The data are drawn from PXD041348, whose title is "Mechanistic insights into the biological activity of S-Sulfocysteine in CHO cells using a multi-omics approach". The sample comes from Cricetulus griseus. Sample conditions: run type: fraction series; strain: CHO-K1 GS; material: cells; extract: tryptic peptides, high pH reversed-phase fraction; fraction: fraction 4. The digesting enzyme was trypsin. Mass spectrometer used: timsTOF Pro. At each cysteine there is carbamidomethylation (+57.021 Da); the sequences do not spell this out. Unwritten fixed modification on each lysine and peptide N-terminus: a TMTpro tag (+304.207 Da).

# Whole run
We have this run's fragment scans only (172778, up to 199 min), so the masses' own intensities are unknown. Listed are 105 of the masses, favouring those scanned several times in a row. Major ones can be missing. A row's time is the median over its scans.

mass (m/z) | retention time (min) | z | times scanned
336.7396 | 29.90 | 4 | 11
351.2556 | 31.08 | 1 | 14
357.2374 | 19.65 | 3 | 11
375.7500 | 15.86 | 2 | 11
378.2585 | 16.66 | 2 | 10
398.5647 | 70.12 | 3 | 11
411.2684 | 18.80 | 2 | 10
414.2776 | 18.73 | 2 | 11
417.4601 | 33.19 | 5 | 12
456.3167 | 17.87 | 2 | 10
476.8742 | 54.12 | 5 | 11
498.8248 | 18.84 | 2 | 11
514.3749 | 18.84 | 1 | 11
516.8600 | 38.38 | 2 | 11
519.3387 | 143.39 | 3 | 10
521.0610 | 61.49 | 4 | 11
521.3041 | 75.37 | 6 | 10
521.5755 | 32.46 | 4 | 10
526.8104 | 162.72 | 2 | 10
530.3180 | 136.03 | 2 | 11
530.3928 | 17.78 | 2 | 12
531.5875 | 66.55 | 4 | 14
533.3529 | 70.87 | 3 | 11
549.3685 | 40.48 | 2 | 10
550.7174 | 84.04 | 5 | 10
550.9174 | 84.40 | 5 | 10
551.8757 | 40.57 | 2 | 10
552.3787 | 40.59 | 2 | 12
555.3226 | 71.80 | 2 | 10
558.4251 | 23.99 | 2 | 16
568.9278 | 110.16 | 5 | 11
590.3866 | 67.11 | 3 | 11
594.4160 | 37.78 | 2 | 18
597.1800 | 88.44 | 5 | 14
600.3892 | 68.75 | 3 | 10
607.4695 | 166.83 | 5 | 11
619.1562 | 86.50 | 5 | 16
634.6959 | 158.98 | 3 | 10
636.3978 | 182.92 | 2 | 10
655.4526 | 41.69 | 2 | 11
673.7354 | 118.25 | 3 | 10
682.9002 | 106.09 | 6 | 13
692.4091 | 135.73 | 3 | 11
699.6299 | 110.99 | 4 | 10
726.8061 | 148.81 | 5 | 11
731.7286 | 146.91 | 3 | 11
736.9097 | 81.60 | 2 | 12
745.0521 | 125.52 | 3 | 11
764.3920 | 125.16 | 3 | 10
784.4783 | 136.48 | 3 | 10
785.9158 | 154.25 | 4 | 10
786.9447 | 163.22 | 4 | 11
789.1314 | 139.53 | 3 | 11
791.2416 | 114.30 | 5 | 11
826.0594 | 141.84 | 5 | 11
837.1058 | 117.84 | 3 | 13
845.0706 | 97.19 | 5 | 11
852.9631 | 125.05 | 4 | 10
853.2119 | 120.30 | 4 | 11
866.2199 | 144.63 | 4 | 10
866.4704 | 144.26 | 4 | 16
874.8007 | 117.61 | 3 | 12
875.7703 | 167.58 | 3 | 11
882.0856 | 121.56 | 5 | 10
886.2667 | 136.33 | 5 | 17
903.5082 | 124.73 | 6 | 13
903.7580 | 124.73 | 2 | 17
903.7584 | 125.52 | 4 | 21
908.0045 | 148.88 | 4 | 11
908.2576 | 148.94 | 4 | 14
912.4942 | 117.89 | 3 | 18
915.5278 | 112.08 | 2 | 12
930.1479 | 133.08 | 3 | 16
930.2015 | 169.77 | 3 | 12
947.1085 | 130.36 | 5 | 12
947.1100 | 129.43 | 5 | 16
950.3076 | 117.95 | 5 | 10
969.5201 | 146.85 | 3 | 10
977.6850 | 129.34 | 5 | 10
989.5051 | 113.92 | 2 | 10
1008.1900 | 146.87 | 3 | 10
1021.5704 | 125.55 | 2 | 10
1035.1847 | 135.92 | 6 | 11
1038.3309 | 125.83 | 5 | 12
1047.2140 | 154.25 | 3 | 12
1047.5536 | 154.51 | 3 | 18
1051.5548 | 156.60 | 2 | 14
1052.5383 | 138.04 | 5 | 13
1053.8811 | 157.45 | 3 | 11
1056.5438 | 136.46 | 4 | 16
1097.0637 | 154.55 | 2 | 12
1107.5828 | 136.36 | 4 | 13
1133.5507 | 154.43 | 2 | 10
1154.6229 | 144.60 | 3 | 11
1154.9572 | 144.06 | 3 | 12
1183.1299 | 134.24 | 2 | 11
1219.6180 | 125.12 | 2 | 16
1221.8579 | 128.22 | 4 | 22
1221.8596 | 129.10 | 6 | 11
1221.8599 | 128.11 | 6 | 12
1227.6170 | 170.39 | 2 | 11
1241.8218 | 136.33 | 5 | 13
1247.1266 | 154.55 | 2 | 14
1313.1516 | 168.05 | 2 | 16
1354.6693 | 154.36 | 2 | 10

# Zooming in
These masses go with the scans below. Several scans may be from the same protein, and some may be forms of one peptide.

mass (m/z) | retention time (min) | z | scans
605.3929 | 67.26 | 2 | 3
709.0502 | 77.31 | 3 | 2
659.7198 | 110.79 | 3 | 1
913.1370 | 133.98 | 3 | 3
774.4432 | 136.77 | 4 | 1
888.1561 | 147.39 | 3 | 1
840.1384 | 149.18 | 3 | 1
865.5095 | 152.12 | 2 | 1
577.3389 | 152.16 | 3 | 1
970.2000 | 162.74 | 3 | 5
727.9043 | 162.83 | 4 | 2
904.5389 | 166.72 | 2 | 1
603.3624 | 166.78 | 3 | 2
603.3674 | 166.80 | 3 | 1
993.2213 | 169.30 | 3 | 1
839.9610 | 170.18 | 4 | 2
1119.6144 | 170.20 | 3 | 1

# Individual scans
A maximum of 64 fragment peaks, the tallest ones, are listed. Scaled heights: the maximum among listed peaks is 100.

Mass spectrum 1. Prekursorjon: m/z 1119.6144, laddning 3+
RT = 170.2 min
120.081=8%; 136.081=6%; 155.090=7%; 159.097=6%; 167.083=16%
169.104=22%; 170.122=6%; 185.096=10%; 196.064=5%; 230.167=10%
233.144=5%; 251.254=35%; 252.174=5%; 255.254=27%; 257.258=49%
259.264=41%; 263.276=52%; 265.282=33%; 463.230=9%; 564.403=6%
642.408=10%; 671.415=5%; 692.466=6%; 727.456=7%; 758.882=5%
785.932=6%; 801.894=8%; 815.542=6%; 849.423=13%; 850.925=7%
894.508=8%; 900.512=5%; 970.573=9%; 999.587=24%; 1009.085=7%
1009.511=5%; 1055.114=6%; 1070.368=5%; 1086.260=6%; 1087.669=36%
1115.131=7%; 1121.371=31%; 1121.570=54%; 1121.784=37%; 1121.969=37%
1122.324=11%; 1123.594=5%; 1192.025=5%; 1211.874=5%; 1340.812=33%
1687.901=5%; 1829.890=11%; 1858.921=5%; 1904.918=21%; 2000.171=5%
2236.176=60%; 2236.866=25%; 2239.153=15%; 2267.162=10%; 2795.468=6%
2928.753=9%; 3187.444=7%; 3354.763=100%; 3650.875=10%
Top hit: VVSYFVSGCDPSIMGIGPVPAINGALK, probability 0.90
Ion assignments: 120.081: imm F, 564.403: y2, 642.408: y10 2+, 692.466: y4, 727.456: y12 2+, 900.512: b5, 999.587: b6, 1087.669: y8, 1340.812: y11

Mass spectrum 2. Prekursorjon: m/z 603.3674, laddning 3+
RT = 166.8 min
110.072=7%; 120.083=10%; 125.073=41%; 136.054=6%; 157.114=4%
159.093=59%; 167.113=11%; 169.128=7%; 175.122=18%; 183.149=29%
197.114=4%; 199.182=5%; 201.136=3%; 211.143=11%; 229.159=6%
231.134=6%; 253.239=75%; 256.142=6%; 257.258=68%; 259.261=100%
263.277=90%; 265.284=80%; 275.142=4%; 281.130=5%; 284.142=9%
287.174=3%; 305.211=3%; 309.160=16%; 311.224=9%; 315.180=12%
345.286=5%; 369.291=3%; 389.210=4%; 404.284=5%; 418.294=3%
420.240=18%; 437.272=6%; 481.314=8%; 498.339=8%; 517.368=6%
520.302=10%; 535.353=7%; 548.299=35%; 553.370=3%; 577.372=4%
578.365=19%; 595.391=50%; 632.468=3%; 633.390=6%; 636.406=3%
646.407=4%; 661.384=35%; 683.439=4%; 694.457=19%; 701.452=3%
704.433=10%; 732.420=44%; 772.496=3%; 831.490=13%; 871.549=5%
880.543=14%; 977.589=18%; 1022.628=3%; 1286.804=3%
Top hit: DQLAVPWVPPLLR, probability 0.90
Ion assignments: 159.093: imm W, 420.240: b1, 481.314: y4-NH3, 498.339: y4, 520.302: a2, 548.299: b2, 578.365: y5-NH3, 595.391: y5, 633.390: a3, 661.384: b3, 694.457: y6, 732.420: b4, 831.490: b5, 880.543: y7, 977.589: y8

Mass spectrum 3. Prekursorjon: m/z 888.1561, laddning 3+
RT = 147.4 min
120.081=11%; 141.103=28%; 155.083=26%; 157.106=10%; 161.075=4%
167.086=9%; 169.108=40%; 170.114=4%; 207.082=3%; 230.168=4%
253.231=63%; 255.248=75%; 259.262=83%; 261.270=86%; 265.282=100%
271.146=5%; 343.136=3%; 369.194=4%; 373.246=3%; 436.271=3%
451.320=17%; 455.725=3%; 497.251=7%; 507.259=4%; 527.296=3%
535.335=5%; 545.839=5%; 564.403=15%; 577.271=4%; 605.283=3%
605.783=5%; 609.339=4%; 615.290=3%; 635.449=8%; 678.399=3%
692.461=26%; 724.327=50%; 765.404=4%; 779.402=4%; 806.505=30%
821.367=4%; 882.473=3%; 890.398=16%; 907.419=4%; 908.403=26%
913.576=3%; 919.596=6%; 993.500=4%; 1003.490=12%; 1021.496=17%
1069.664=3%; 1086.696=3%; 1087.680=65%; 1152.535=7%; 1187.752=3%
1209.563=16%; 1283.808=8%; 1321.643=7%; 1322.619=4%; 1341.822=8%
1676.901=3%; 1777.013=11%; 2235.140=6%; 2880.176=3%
Relative to scan 1, this peptide measures about 694.37 Da lighter. Shared peaks include that scan's y2, y4 and y8.
Top hit: SGCDPSIMGIGPVPAINGALK, probability 0.99
Ion assignments: 451.320: y1, 564.403: y2, 635.449: y3, 692.461: y4, 724.327: b4, 806.505: y5, 821.367: b5, 882.473: prec-NH3 3+, 890.398: b6-H2O, 908.403: b6, 919.596: y6, 993.500: a7, 1003.490: b7-H2O, 1021.496: b7, 1087.680: y8, 1152.535: b8, 1209.563: b9, 1283.808: y10

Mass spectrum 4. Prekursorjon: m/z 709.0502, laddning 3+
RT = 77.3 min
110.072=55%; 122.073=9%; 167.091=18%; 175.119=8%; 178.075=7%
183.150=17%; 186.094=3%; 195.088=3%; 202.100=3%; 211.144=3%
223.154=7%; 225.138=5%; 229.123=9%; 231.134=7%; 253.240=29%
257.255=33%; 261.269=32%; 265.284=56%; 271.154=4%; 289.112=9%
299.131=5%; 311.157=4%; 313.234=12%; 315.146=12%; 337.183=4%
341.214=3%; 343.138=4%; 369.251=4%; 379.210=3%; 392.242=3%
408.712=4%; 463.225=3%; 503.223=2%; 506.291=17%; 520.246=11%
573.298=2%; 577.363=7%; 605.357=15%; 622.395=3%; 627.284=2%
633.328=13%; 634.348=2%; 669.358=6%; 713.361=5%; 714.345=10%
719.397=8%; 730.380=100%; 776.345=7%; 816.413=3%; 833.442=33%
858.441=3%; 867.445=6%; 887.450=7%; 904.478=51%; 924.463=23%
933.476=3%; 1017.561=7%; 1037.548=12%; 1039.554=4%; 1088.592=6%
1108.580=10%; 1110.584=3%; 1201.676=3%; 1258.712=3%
Top hit: SNVNGGAIALGHPLGGSGSR, probability 0.99
Ion assignments: 110.072: imm H, 167.091: internal GH-CO, 175.119: y1, 183.150: internal PL-CO, 195.088: internal GH, 211.144: internal PL, 289.112: internal GSGS, 369.251: internal AIAL, 379.210: internal ALGH, 392.242: b1, 463.225: y5, 503.223: y6-NH3, 506.291: b2, 520.246: y6, 577.363: a3, 605.357: b3, 633.328: y7, 713.361: y8-NH3, 719.397: b4, 730.380: y8, 816.413: b6-NH3, 833.442: b6, 858.441: y19-H2O 2+, 867.445: y9, 887.450: b7-NH3, 904.478: b7, 924.463: y10, 1017.561: b8, 1037.548: y11, 1088.592: b9, 1108.580: y12, 1201.676: b10, 1258.712: b11

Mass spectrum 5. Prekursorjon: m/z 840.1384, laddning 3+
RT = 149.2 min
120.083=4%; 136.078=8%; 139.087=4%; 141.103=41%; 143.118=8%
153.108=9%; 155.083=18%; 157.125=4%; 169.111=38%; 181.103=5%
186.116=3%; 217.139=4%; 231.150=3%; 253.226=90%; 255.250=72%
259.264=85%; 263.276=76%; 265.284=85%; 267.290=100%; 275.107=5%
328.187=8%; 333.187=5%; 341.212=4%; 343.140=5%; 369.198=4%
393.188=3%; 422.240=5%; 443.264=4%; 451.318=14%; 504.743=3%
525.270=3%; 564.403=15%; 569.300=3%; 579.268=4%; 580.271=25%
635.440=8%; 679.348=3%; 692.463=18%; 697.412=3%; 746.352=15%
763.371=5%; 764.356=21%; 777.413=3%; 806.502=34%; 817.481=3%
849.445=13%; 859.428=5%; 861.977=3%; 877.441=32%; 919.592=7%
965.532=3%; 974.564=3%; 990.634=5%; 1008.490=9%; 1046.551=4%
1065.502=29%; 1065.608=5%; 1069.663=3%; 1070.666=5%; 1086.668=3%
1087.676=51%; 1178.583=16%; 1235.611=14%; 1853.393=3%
Against scan 3, this peptide measures about 144.05 Da lighter. Shared peaks include scan 3's y1, y2, y3, y4, y5, y6 and y8. Moved by the same mass: that scan's b4 to 580.271 (b2 here), b6 to 764.356 (b4 here), b7 to 877.441 (b5 here), b8 to 1008.490 (b6 here), b9 to 1065.502 (b7 here).
Top hit: CDPSIMGIGPVPAINGALK, probability 0.99
Ion assignments: 451.318: y1, 564.403: y2, 580.271: b2, 635.440: y3, 692.463: y4, 746.352: b4-H2O, 764.356: b4, 806.502: y5, 849.445: a5, 859.428: b5-H2O, 877.441: b5, 919.592: y6, 990.634: y7, 1008.490: b6, 1065.502: b7, 1070.666: y8-NH3, 1087.676: y8, 1178.583: b8, 1235.611: b9

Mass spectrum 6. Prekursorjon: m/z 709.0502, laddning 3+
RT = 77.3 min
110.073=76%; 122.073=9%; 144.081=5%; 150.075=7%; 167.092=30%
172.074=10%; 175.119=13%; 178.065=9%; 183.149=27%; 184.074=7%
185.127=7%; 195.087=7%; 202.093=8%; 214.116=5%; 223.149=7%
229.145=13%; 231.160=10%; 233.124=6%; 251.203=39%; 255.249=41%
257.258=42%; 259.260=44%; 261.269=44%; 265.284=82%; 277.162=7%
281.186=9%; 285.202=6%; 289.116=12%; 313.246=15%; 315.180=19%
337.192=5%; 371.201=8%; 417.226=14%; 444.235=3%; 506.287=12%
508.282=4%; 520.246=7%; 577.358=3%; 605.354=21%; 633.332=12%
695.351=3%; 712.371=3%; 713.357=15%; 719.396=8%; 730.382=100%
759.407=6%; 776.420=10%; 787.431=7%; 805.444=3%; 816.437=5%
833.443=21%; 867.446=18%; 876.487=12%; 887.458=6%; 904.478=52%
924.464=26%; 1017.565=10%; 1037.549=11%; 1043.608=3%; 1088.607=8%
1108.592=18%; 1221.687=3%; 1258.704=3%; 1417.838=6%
The same precursor as scan 4 and at about the same time. Recurring here: scan 4's y1, y6, y7, y8, y9, y10, y11 and y12.
Top hit: SNVNGGAIALGHPLGGSGSR, probability 0.99
Ion assignments: 110.073: imm H, 167.092: internal GH-CO, 175.119: y1, 185.127: internal AI, 195.087: internal GH, 289.116: internal GSGS, 506.287: b2, 520.246: y6, 577.358: a3, 605.354: b3, 633.332: y7, 712.371: y8-H2O, 713.357: y8-NH3, 719.396: b4, 730.382: y8, 776.420: b5, 805.444: a6, 833.443: b6, 867.446: y9, 876.487: a7, 887.458: b7-NH3, 904.478: b7, 924.464: y10, 1017.565: b8, 1037.549: y11, 1088.607: b9, 1108.592: y12, 1258.704: b11

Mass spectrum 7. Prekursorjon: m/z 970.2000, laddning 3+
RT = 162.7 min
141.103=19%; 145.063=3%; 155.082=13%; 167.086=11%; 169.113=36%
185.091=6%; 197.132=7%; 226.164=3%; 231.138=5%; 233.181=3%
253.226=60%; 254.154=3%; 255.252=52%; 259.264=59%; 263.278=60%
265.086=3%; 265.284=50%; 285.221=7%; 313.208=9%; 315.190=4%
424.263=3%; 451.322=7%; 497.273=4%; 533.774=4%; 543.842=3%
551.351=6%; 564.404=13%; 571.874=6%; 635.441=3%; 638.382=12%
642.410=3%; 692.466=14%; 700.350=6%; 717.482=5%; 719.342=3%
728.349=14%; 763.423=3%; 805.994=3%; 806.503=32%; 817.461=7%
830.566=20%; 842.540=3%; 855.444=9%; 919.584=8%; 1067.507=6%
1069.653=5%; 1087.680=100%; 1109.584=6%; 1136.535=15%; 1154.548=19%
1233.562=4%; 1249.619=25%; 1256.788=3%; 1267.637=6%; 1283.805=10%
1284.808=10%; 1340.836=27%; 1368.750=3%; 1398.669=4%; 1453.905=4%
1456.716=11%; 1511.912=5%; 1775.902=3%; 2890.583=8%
Against scan 3, the neutral mass is about 246.13 Da heavier. The peaks in common include that scan's y1, y2, y3, y4, y5, y6, y8 and y10. Moved by the same mass: scan 3's b5 to 1067.507 (b7 here), b6 to 1154.548 (b8 here), b7 to 1267.637 (b9 here), b8 to 1398.669 (b10 here).
Top hit: FVSGCDPSIMGIGPVPAINGALK, probability 0.99
Ion assignments: 226.164: y1 2+, 451.322: y1, 551.351: b2, 564.404: y2, 635.441: y3, 638.382: b3, 642.410: y10 2+, 692.466: y4, 806.503: y5, 855.444: b5, 919.584: y6, 1067.507: b7, 1087.680: y8, 1136.535: b8-H2O, 1154.548: b8, 1249.619: b9-H2O, 1267.637: b9, 1283.805: y10, 1284.808: y10 isotope, 1340.836: y11, 1398.669: b10, 1453.905: y12

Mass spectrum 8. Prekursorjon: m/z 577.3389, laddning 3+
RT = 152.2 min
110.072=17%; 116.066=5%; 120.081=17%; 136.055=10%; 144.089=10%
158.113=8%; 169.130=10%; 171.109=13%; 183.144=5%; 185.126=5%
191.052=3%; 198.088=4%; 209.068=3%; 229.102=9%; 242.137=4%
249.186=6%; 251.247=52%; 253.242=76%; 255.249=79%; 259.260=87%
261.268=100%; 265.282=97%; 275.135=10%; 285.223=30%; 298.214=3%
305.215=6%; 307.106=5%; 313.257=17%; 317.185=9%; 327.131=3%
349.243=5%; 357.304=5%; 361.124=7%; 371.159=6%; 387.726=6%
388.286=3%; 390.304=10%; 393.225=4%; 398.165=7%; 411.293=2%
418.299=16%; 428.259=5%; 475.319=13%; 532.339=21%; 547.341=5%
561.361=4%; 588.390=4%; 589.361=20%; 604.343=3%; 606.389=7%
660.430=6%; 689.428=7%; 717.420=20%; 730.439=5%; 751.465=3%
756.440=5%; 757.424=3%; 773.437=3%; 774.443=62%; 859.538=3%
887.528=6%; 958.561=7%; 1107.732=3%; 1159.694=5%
Top hit: IGGGQGIALIIQNTA, probability 0.99
Ion assignments: 305.215: cleaved tag, 390.304: a1, 418.299: b1, 475.319: b2, 532.339: b3, 589.361: b4, 689.428: a5, 717.420: b5, 774.443: b6, 887.528: b7, 958.561: b8

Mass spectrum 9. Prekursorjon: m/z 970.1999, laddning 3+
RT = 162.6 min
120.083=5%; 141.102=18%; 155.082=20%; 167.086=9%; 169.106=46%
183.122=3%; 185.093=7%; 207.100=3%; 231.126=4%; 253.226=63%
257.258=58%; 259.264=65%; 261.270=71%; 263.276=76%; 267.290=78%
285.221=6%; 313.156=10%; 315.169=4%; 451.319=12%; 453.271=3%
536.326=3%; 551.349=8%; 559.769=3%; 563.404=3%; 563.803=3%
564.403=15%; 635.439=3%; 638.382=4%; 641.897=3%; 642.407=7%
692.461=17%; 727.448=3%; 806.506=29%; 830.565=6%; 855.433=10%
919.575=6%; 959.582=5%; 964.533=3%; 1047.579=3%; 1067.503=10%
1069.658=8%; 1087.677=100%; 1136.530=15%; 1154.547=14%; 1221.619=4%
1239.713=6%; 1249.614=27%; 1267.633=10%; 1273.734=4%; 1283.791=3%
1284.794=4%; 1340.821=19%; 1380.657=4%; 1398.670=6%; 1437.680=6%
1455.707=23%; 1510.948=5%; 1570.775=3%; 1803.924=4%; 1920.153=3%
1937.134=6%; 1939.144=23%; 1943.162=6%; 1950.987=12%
Same precursor as scan 7 and at about the same time. The peaks in common include that scan's y3, y4, y5, y6, y8, y10, y10 2+ and y11.
Top hit: FVSGCDPSIMGIGPVPAINGALK, probability 0.99
Ion assignments: 120.083: imm F, 451.319: y1, 551.349: b2, 564.403: y2, 635.439: y3, 638.382: b3, 642.407: y10 2+, 692.461: y4, 727.448: y12 2+, 806.506: y5, 855.433: b5, 919.575: y6, 964.533: prec-NH3 3+, 1067.503: b7, 1087.677: y8, 1136.530: b8-H2O, 1154.547: b8, 1249.614: b9-H2O, 1267.633: b9, 1283.791: y10, 1284.794: y10 isotope, 1340.821: y11, 1380.657: b10-H2O, 1398.670: b10, 1437.680: b11-H2O, 1455.707: b11, 1803.924: b15-H2O, 1939.144: y17

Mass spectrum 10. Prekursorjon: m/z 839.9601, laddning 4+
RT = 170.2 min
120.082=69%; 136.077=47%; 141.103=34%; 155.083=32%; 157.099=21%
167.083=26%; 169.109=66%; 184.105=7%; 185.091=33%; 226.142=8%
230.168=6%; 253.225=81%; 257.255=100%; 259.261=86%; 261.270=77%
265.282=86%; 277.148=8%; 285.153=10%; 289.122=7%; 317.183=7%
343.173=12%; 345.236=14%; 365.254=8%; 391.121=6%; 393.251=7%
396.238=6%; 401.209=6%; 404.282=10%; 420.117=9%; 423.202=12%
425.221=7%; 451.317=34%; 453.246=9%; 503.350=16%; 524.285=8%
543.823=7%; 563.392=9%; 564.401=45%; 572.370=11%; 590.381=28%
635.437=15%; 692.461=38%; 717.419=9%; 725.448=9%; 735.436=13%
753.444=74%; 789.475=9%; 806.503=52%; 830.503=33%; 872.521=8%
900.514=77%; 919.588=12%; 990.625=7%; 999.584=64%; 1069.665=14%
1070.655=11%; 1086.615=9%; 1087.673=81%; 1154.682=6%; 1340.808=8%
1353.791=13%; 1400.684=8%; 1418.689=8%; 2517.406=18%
The same neutral mass as scan 1, in a different charge state and at about the same time. Shared peaks include scan 1's b5, b6, y2, y4, y8 and y11.
Top hit: VVSYFVSGCDPSIMGIGPVPAINGALK, probability 0.99
Ion assignments: 120.082: imm F, 136.077: imm Y, 185.091: internal PS, 285.153: internal ING, 404.282: b1, 420.117: internal SGCD, 451.317: y1, 453.246: internal PAING, 503.350: b2, 524.285: internal PAINGA, 564.401: y2, 572.370: b3-H2O, 590.381: b3, 635.437: y3, 692.461: y4, 725.448: a4, 735.436: b4-H2O, 753.444: b4, 789.475: y5-NH3, 806.503: y5, 872.521: a5, 900.514: b5, 919.588: y6, 990.625: y7, 999.584: b6, 1070.655: y8-NH3, 1086.615: b7, 1087.673: y8, 1340.808: y11, 1400.684: b10-H2O, 1418.689: b10

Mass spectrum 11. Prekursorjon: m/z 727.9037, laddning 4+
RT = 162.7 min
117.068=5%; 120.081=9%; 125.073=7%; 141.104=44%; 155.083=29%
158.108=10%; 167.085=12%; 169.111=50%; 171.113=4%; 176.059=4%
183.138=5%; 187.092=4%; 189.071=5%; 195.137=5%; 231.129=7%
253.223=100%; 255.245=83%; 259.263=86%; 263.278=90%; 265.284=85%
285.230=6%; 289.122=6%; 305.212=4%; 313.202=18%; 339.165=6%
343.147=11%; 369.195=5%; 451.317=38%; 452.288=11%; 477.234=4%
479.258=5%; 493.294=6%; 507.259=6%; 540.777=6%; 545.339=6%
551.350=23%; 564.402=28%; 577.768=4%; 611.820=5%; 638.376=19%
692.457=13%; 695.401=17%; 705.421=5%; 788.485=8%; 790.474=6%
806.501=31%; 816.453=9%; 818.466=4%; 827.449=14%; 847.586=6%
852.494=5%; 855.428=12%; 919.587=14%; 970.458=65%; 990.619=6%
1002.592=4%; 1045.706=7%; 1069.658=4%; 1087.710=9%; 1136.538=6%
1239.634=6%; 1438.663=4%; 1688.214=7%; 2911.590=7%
The same neutral mass as scan 7, in a different charge state and at about the same time. Shared peaks include scan 7's b2, b3, b5, y1, y2, y4, y5 and y6.
Top hit: FVSGCDPSIMGIGPVPAINGALK, probability 0.99
Ion assignments: 120.081: imm F, 305.212: cleaved tag, 451.317: y1, 452.288: b1, 551.350: b2, 564.402: y2, 638.376: b3, 692.457: y4, 695.401: b4, 806.501: y5, 855.428: b5, 919.587: y6, 970.458: b6, 990.619: y7, 1136.538: b8-H2O

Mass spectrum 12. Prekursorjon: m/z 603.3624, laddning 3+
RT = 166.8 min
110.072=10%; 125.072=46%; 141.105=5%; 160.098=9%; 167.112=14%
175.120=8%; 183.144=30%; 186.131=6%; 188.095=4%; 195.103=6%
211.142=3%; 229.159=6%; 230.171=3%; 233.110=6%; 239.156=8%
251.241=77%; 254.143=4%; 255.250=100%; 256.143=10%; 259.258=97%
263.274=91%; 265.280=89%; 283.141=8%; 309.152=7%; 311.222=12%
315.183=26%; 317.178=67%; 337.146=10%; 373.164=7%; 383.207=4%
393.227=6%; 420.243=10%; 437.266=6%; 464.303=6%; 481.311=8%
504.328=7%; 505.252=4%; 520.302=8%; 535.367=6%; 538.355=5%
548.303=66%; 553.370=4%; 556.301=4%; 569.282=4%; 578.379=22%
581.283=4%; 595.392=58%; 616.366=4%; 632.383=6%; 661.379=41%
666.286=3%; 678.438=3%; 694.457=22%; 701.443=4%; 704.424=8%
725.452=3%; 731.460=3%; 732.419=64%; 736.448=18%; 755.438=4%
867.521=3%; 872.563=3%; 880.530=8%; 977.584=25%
Same precursor as scan 2 and at about the same time. The peaks in common include that scan's b1, b2, b3, b4, y5, y6, y7 and y8.
Top hit: DQLAVPWVPPLLR, probability 0.99
Ion assignments: 175.120: y1, 383.207: internal VPW, 420.243: b1, 481.311: y4-NH3, 520.302: a2, 548.303: b2, 595.392: y5, 661.379: b3, 694.457: y6, 704.424: a4, 732.419: b4, 880.530: y7, 977.584: y8

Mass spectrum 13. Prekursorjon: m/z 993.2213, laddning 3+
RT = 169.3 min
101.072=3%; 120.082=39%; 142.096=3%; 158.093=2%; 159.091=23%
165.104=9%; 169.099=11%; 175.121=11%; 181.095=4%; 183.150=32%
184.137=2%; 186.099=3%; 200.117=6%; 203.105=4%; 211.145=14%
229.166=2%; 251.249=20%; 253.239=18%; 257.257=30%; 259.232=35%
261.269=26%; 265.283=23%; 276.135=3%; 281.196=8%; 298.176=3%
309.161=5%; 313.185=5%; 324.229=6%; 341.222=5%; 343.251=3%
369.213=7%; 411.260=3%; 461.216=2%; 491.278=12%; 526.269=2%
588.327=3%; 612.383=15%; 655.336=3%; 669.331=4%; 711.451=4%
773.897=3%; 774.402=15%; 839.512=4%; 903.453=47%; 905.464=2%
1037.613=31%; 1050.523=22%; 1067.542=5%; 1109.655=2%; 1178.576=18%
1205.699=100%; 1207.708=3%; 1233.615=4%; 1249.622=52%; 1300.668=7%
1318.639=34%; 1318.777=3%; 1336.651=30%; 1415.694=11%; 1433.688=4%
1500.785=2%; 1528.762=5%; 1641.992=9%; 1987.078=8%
Top hit: GEPWEFQASPLLLPAPTQVPQLVR, probability 0.99
Ion assignments: 101.072: imm Q, 120.082: imm F, 158.093: y1-NH3, 159.091: imm W, 169.099: internal PA, 175.121: y1, 183.150: internal PL-CO, 211.145: internal PL, 276.135: internal FQ, 298.176: y5-NH3 2+, 324.229: internal PLL, 369.213: internal ASPL, 411.260: internal SPLL, 491.278: b2, 588.327: b3, 612.383: y5, 711.451: y6, 774.402: b4, 839.512: y7, 903.453: b5, 1037.613: y9, 1050.523: b6, 1178.576: b7, 1205.699: y11, 1249.622: b8, 1318.639: b9-H2O, 1318.777: y12, 1336.651: b9, 1415.694: b10-H2O, 1433.688: b10, 1528.762: b11-H2O, 1641.992: y15

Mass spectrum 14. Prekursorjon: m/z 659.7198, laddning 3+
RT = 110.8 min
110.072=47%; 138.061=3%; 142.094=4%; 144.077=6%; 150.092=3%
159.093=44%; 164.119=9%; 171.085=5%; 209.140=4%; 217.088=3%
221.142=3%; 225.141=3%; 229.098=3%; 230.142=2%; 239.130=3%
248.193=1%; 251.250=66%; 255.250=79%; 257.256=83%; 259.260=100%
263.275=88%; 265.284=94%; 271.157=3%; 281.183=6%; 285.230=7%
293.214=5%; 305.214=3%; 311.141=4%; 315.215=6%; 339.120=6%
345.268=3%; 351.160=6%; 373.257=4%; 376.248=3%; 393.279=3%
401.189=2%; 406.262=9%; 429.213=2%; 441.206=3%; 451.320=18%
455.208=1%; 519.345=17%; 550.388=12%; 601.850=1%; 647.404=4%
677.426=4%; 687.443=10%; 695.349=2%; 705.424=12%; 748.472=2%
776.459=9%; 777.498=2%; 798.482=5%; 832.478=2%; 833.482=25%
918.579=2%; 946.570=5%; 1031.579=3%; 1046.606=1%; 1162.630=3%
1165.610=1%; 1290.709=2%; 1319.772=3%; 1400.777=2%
Top hit: TLWAGLTDQHVK, probability 0.99
Ion assignments: 110.072: imm H, 159.093: imm W, 305.214: cleaved tag, 406.262: b1, 451.320: y1, 519.345: b2, 550.388: y2, 677.426: a3, 687.443: y3, 705.424: b3, 776.459: b4, 798.482: y4-NH3, 833.482: b5, 946.570: b6, 1031.579: y6, 1162.630: b8, 1290.709: b9

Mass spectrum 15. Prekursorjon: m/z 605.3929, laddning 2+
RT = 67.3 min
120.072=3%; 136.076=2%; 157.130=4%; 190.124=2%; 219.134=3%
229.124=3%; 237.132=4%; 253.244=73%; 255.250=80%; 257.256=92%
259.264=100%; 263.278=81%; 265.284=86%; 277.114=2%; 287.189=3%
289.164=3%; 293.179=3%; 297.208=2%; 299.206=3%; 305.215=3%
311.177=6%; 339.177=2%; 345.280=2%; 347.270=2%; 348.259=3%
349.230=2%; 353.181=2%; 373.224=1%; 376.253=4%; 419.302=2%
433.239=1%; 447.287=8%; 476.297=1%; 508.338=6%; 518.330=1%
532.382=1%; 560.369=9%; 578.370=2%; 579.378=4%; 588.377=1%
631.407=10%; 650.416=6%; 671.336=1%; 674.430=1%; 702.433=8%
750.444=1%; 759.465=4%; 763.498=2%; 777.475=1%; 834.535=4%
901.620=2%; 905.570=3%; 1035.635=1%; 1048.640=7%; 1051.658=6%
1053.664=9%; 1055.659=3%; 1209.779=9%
Top hit: AALAAGK, probability 0.90
Ion assignments: 305.215: cleaved tag, 348.259: a1, 376.253: b1, 447.287: b2, 508.338: y2, 532.382: a3, 560.369: b3, 579.378: y3, 631.407: b4, 650.416: y4, 702.433: b5, 759.465: b6, 763.498: y5, 834.535: y6, 1209.779: prec

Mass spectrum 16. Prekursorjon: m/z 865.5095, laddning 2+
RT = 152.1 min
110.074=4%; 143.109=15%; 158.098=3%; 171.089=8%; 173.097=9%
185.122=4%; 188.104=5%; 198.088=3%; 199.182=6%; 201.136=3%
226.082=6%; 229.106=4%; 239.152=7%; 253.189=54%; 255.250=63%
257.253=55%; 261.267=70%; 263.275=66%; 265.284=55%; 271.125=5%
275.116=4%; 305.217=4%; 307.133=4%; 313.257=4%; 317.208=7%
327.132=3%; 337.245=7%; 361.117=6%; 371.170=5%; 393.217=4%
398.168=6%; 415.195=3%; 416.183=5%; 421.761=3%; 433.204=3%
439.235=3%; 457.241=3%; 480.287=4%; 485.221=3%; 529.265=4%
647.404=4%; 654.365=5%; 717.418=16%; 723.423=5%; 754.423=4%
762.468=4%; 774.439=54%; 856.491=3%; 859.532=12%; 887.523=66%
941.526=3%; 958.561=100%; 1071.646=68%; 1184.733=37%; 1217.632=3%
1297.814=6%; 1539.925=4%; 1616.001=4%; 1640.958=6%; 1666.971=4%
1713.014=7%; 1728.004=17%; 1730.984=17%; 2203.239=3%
The same neutral mass as scan 8, at another charge and at about the same time. Recurring here: that scan's b5, b6, b7 and b8.
Top hit: IGGGQGIALIIQNTA, probability 0.99
Ion assignments: 415.195: y4-H2O, 416.183: y4-NH3, 433.204: y4, 457.241: internal IQNT, 529.265: y5-NH3, 717.418: b5, 774.439: b6, 856.491: prec-H2O 2+, 859.532: a7, 887.523: b7, 941.526: b8-NH3, 958.561: b8, 1071.646: b9, 1184.733: b10, 1297.814: b11, 1539.925: b13, 1640.958: b14

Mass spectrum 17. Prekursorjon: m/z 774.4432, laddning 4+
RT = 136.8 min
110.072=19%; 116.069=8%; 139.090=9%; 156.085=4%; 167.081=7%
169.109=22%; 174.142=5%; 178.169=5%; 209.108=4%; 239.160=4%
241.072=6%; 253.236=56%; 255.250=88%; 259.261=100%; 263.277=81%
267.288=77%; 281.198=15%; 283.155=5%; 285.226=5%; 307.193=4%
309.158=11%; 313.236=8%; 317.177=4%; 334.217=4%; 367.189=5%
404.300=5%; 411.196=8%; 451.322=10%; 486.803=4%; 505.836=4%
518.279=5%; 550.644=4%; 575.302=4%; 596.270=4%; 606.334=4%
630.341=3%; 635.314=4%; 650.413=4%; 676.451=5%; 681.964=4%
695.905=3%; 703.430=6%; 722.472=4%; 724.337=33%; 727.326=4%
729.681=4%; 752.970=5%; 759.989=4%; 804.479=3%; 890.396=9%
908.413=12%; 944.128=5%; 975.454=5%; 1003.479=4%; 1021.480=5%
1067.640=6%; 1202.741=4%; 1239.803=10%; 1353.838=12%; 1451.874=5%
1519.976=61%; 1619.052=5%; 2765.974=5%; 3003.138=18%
Against scan 3, the neutral mass is about 432.30 Da heavier. Shared peaks include scan 3's b4, b6 and y1. Shifted by that mass: scan 3's y8 to 1519.976 (y9 here).
Top hit: SGCDPSIMGIGPVPAINGALKK, probability 0.90
Ion assignments: 451.322: y1, 676.451: y7 2+, 724.337: b4, 890.396: b6-H2O, 908.413: b6, 1003.479: b7-H2O, 1519.976: y9, 1619.052: y10

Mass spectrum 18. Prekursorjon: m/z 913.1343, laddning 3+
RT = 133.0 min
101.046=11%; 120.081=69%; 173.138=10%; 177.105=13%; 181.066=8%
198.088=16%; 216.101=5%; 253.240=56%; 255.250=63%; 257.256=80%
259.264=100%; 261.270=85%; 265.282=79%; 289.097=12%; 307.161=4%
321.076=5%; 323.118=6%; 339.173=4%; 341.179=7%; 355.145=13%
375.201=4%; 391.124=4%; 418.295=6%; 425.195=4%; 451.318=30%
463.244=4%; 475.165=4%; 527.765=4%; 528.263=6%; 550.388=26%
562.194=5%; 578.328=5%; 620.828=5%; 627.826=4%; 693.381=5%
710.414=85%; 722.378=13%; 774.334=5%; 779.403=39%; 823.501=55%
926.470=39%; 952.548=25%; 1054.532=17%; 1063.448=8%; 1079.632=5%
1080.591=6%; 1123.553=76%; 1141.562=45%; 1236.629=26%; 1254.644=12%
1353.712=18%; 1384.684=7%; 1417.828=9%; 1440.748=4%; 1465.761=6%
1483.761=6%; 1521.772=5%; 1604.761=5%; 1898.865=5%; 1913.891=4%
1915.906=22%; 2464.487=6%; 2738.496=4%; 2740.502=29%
Top hit: LCGSGFQSIVSGCQEICVK, probability 0.99
Ion assignments: 120.081: imm F, 289.097: internal CQ, 418.295: b1, 451.318: y1, 550.388: y2, 578.328: b2, 710.414: y3, 722.378: b4, 779.403: b5, 823.501: y4, 926.470: b6, 952.548: y5, 1054.532: b7, 1080.591: y6, 1123.553: b8-H2O, 1141.562: b8, 1236.629: b9-H2O, 1254.644: b9, 1353.712: b10, 1384.684: y9, 1440.748: b11, 1483.761: y10

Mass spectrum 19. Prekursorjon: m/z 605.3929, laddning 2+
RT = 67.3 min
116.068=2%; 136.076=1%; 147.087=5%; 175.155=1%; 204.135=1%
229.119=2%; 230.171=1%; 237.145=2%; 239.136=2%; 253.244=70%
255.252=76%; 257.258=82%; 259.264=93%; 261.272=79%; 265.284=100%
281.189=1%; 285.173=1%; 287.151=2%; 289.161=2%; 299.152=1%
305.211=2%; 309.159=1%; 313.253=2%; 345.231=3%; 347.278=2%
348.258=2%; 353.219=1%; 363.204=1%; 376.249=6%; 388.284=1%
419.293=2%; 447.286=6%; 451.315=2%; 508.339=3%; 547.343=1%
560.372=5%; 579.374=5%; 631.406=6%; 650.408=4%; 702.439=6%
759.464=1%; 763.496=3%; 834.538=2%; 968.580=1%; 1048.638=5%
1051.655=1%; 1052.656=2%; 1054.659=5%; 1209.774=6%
Same precursor as scan 15 and at about the same time. Recurring here: that scan's b4, b5, b6, y2, y3, y4, y5 and y6.
Top hit: AALAAGK, probability 0.90
Ion assignments: 305.211: cleaved tag, 348.258: a1, 376.249: b1, 419.293: a2, 447.286: b2, 451.315: y1, 508.339: y2, 560.372: b3, 579.374: y3, 631.406: b4, 650.408: y4, 702.439: b5, 759.464: b6, 763.496: y5, 834.538: y6, 1209.774: prec

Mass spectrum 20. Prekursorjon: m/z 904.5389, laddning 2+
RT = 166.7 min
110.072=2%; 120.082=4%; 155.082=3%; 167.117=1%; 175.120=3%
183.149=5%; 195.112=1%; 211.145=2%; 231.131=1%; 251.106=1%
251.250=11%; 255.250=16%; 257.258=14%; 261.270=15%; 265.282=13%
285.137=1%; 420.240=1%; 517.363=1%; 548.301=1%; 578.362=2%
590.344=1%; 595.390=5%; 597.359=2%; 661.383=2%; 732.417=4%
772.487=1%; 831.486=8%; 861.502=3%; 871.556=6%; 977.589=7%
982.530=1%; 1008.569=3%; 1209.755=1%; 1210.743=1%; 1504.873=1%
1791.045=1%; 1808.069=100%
Same neutral mass as scan 12, at another charge and at about the same time. The peaks in common include scan 12's b1, b2, b3, b4, y1, y5 and y8.
Top hit: DQLAVPWVPPLLR, probability 0.90
Ion assignments: 175.120: y1, 420.240: b1, 548.301: b2, 578.362: y5-NH3, 595.390: y5, 661.383: b3, 732.417: b4, 831.486: b5, 977.589: y8, 1808.069: prec

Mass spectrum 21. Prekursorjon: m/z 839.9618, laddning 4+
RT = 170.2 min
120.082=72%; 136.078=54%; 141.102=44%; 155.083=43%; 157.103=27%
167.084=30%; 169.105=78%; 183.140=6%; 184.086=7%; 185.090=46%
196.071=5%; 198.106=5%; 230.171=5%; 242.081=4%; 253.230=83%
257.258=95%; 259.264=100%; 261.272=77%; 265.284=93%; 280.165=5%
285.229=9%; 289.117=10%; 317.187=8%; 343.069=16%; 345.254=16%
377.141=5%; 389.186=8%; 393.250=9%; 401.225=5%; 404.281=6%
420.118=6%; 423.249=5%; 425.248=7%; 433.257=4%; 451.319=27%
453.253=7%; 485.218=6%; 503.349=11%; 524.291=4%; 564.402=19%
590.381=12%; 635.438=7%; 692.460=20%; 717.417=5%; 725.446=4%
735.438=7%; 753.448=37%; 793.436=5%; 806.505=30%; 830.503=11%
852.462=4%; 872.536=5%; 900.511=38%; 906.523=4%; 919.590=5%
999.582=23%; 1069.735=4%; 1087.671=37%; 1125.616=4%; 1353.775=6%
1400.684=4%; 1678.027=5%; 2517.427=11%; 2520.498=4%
Same neutral mass as scan 1, at another charge and at about the same time. Shared peaks include scan 1's b5, b6, y2, y4 and y8.
Top hit: VVSYFVSGCDPSIMGIGPVPAINGALK, probability 0.99
Ion assignments: 120.082: imm F, 389.186: internal SIMG, 404.281: b1, 420.118: internal SGCD, 451.319: y1, 503.349: b2, 564.402: y2, 590.381: b3, 635.438: y3, 692.460: y4, 725.446: a4, 735.438: b4-H2O, 753.448: b4, 806.505: y5, 900.511: b5, 919.590: y6, 999.582: b6, 1087.671: y8, 1125.616: b8-H2O, 1400.684: b10-H2O

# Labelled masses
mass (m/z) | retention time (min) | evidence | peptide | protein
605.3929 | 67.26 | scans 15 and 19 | AALAAGK | Acaa2
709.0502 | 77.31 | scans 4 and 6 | SNVNGGAIALGHPLGGSGSR | Acaa2
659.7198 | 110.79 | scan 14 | TLWAGLTDQHVK | Acaa2
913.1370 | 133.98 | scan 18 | LCGSGFQSIVSGCQEICVK | Acaa2
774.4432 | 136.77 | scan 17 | SGCDPSIMGIGPVPAINGALKK | Acaa2
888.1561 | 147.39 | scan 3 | SGCDPSIMGIGPVPAINGALK | Acaa2
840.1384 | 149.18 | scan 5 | CDPSIMGIGPVPAINGALK | Acaa2
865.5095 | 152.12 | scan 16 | IGGGQGIALIIQNTA | Acaa2
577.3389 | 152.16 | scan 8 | IGGGQGIALIIQNTA | Acaa2
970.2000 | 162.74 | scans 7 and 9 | FVSGCDPSIMGIGPVPAINGALK | Acaa2
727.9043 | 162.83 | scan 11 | FVSGCDPSIMGIGPVPAINGALK | Acaa2
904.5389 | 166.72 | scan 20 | DQLAVPWVPPLLR | Ccdc22
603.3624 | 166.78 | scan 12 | DQLAVPWVPPLLR | Ccdc22
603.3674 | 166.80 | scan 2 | DQLAVPWVPPLLR | Ccdc22
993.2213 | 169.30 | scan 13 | GEPWEFQASPLLLPAPTQVPQLVR | Ccdc22
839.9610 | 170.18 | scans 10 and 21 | VVSYFVSGCDPSIMGIGPVPAINGALK | Acaa2
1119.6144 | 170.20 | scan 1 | VVSYFVSGCDPSIMGIGPVPAINGALK | Acaa2

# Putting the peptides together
- Scans 1, 3, 4, 5, 6, 7, 8, 9, 10, 11, 14, 15, 16, 17, 18, 19 and 21: 10 peptides of 3-ketoacyl-CoA thiolase, mitochondrial isoform X2 (Acaa2, A0A8C2LGY3). These scans cover residues 39-45, 91-109, 147-158, 279-306, 341-360 and 383-397 of its 397 residues.
- Scans 2, 12, 13 and 20: 2 peptides of Coiled-coil domain-containing protein 22 (Ccdc22, A0A061HUX4). These scans cover residues 136-148 and 178-201 of its 627 residues.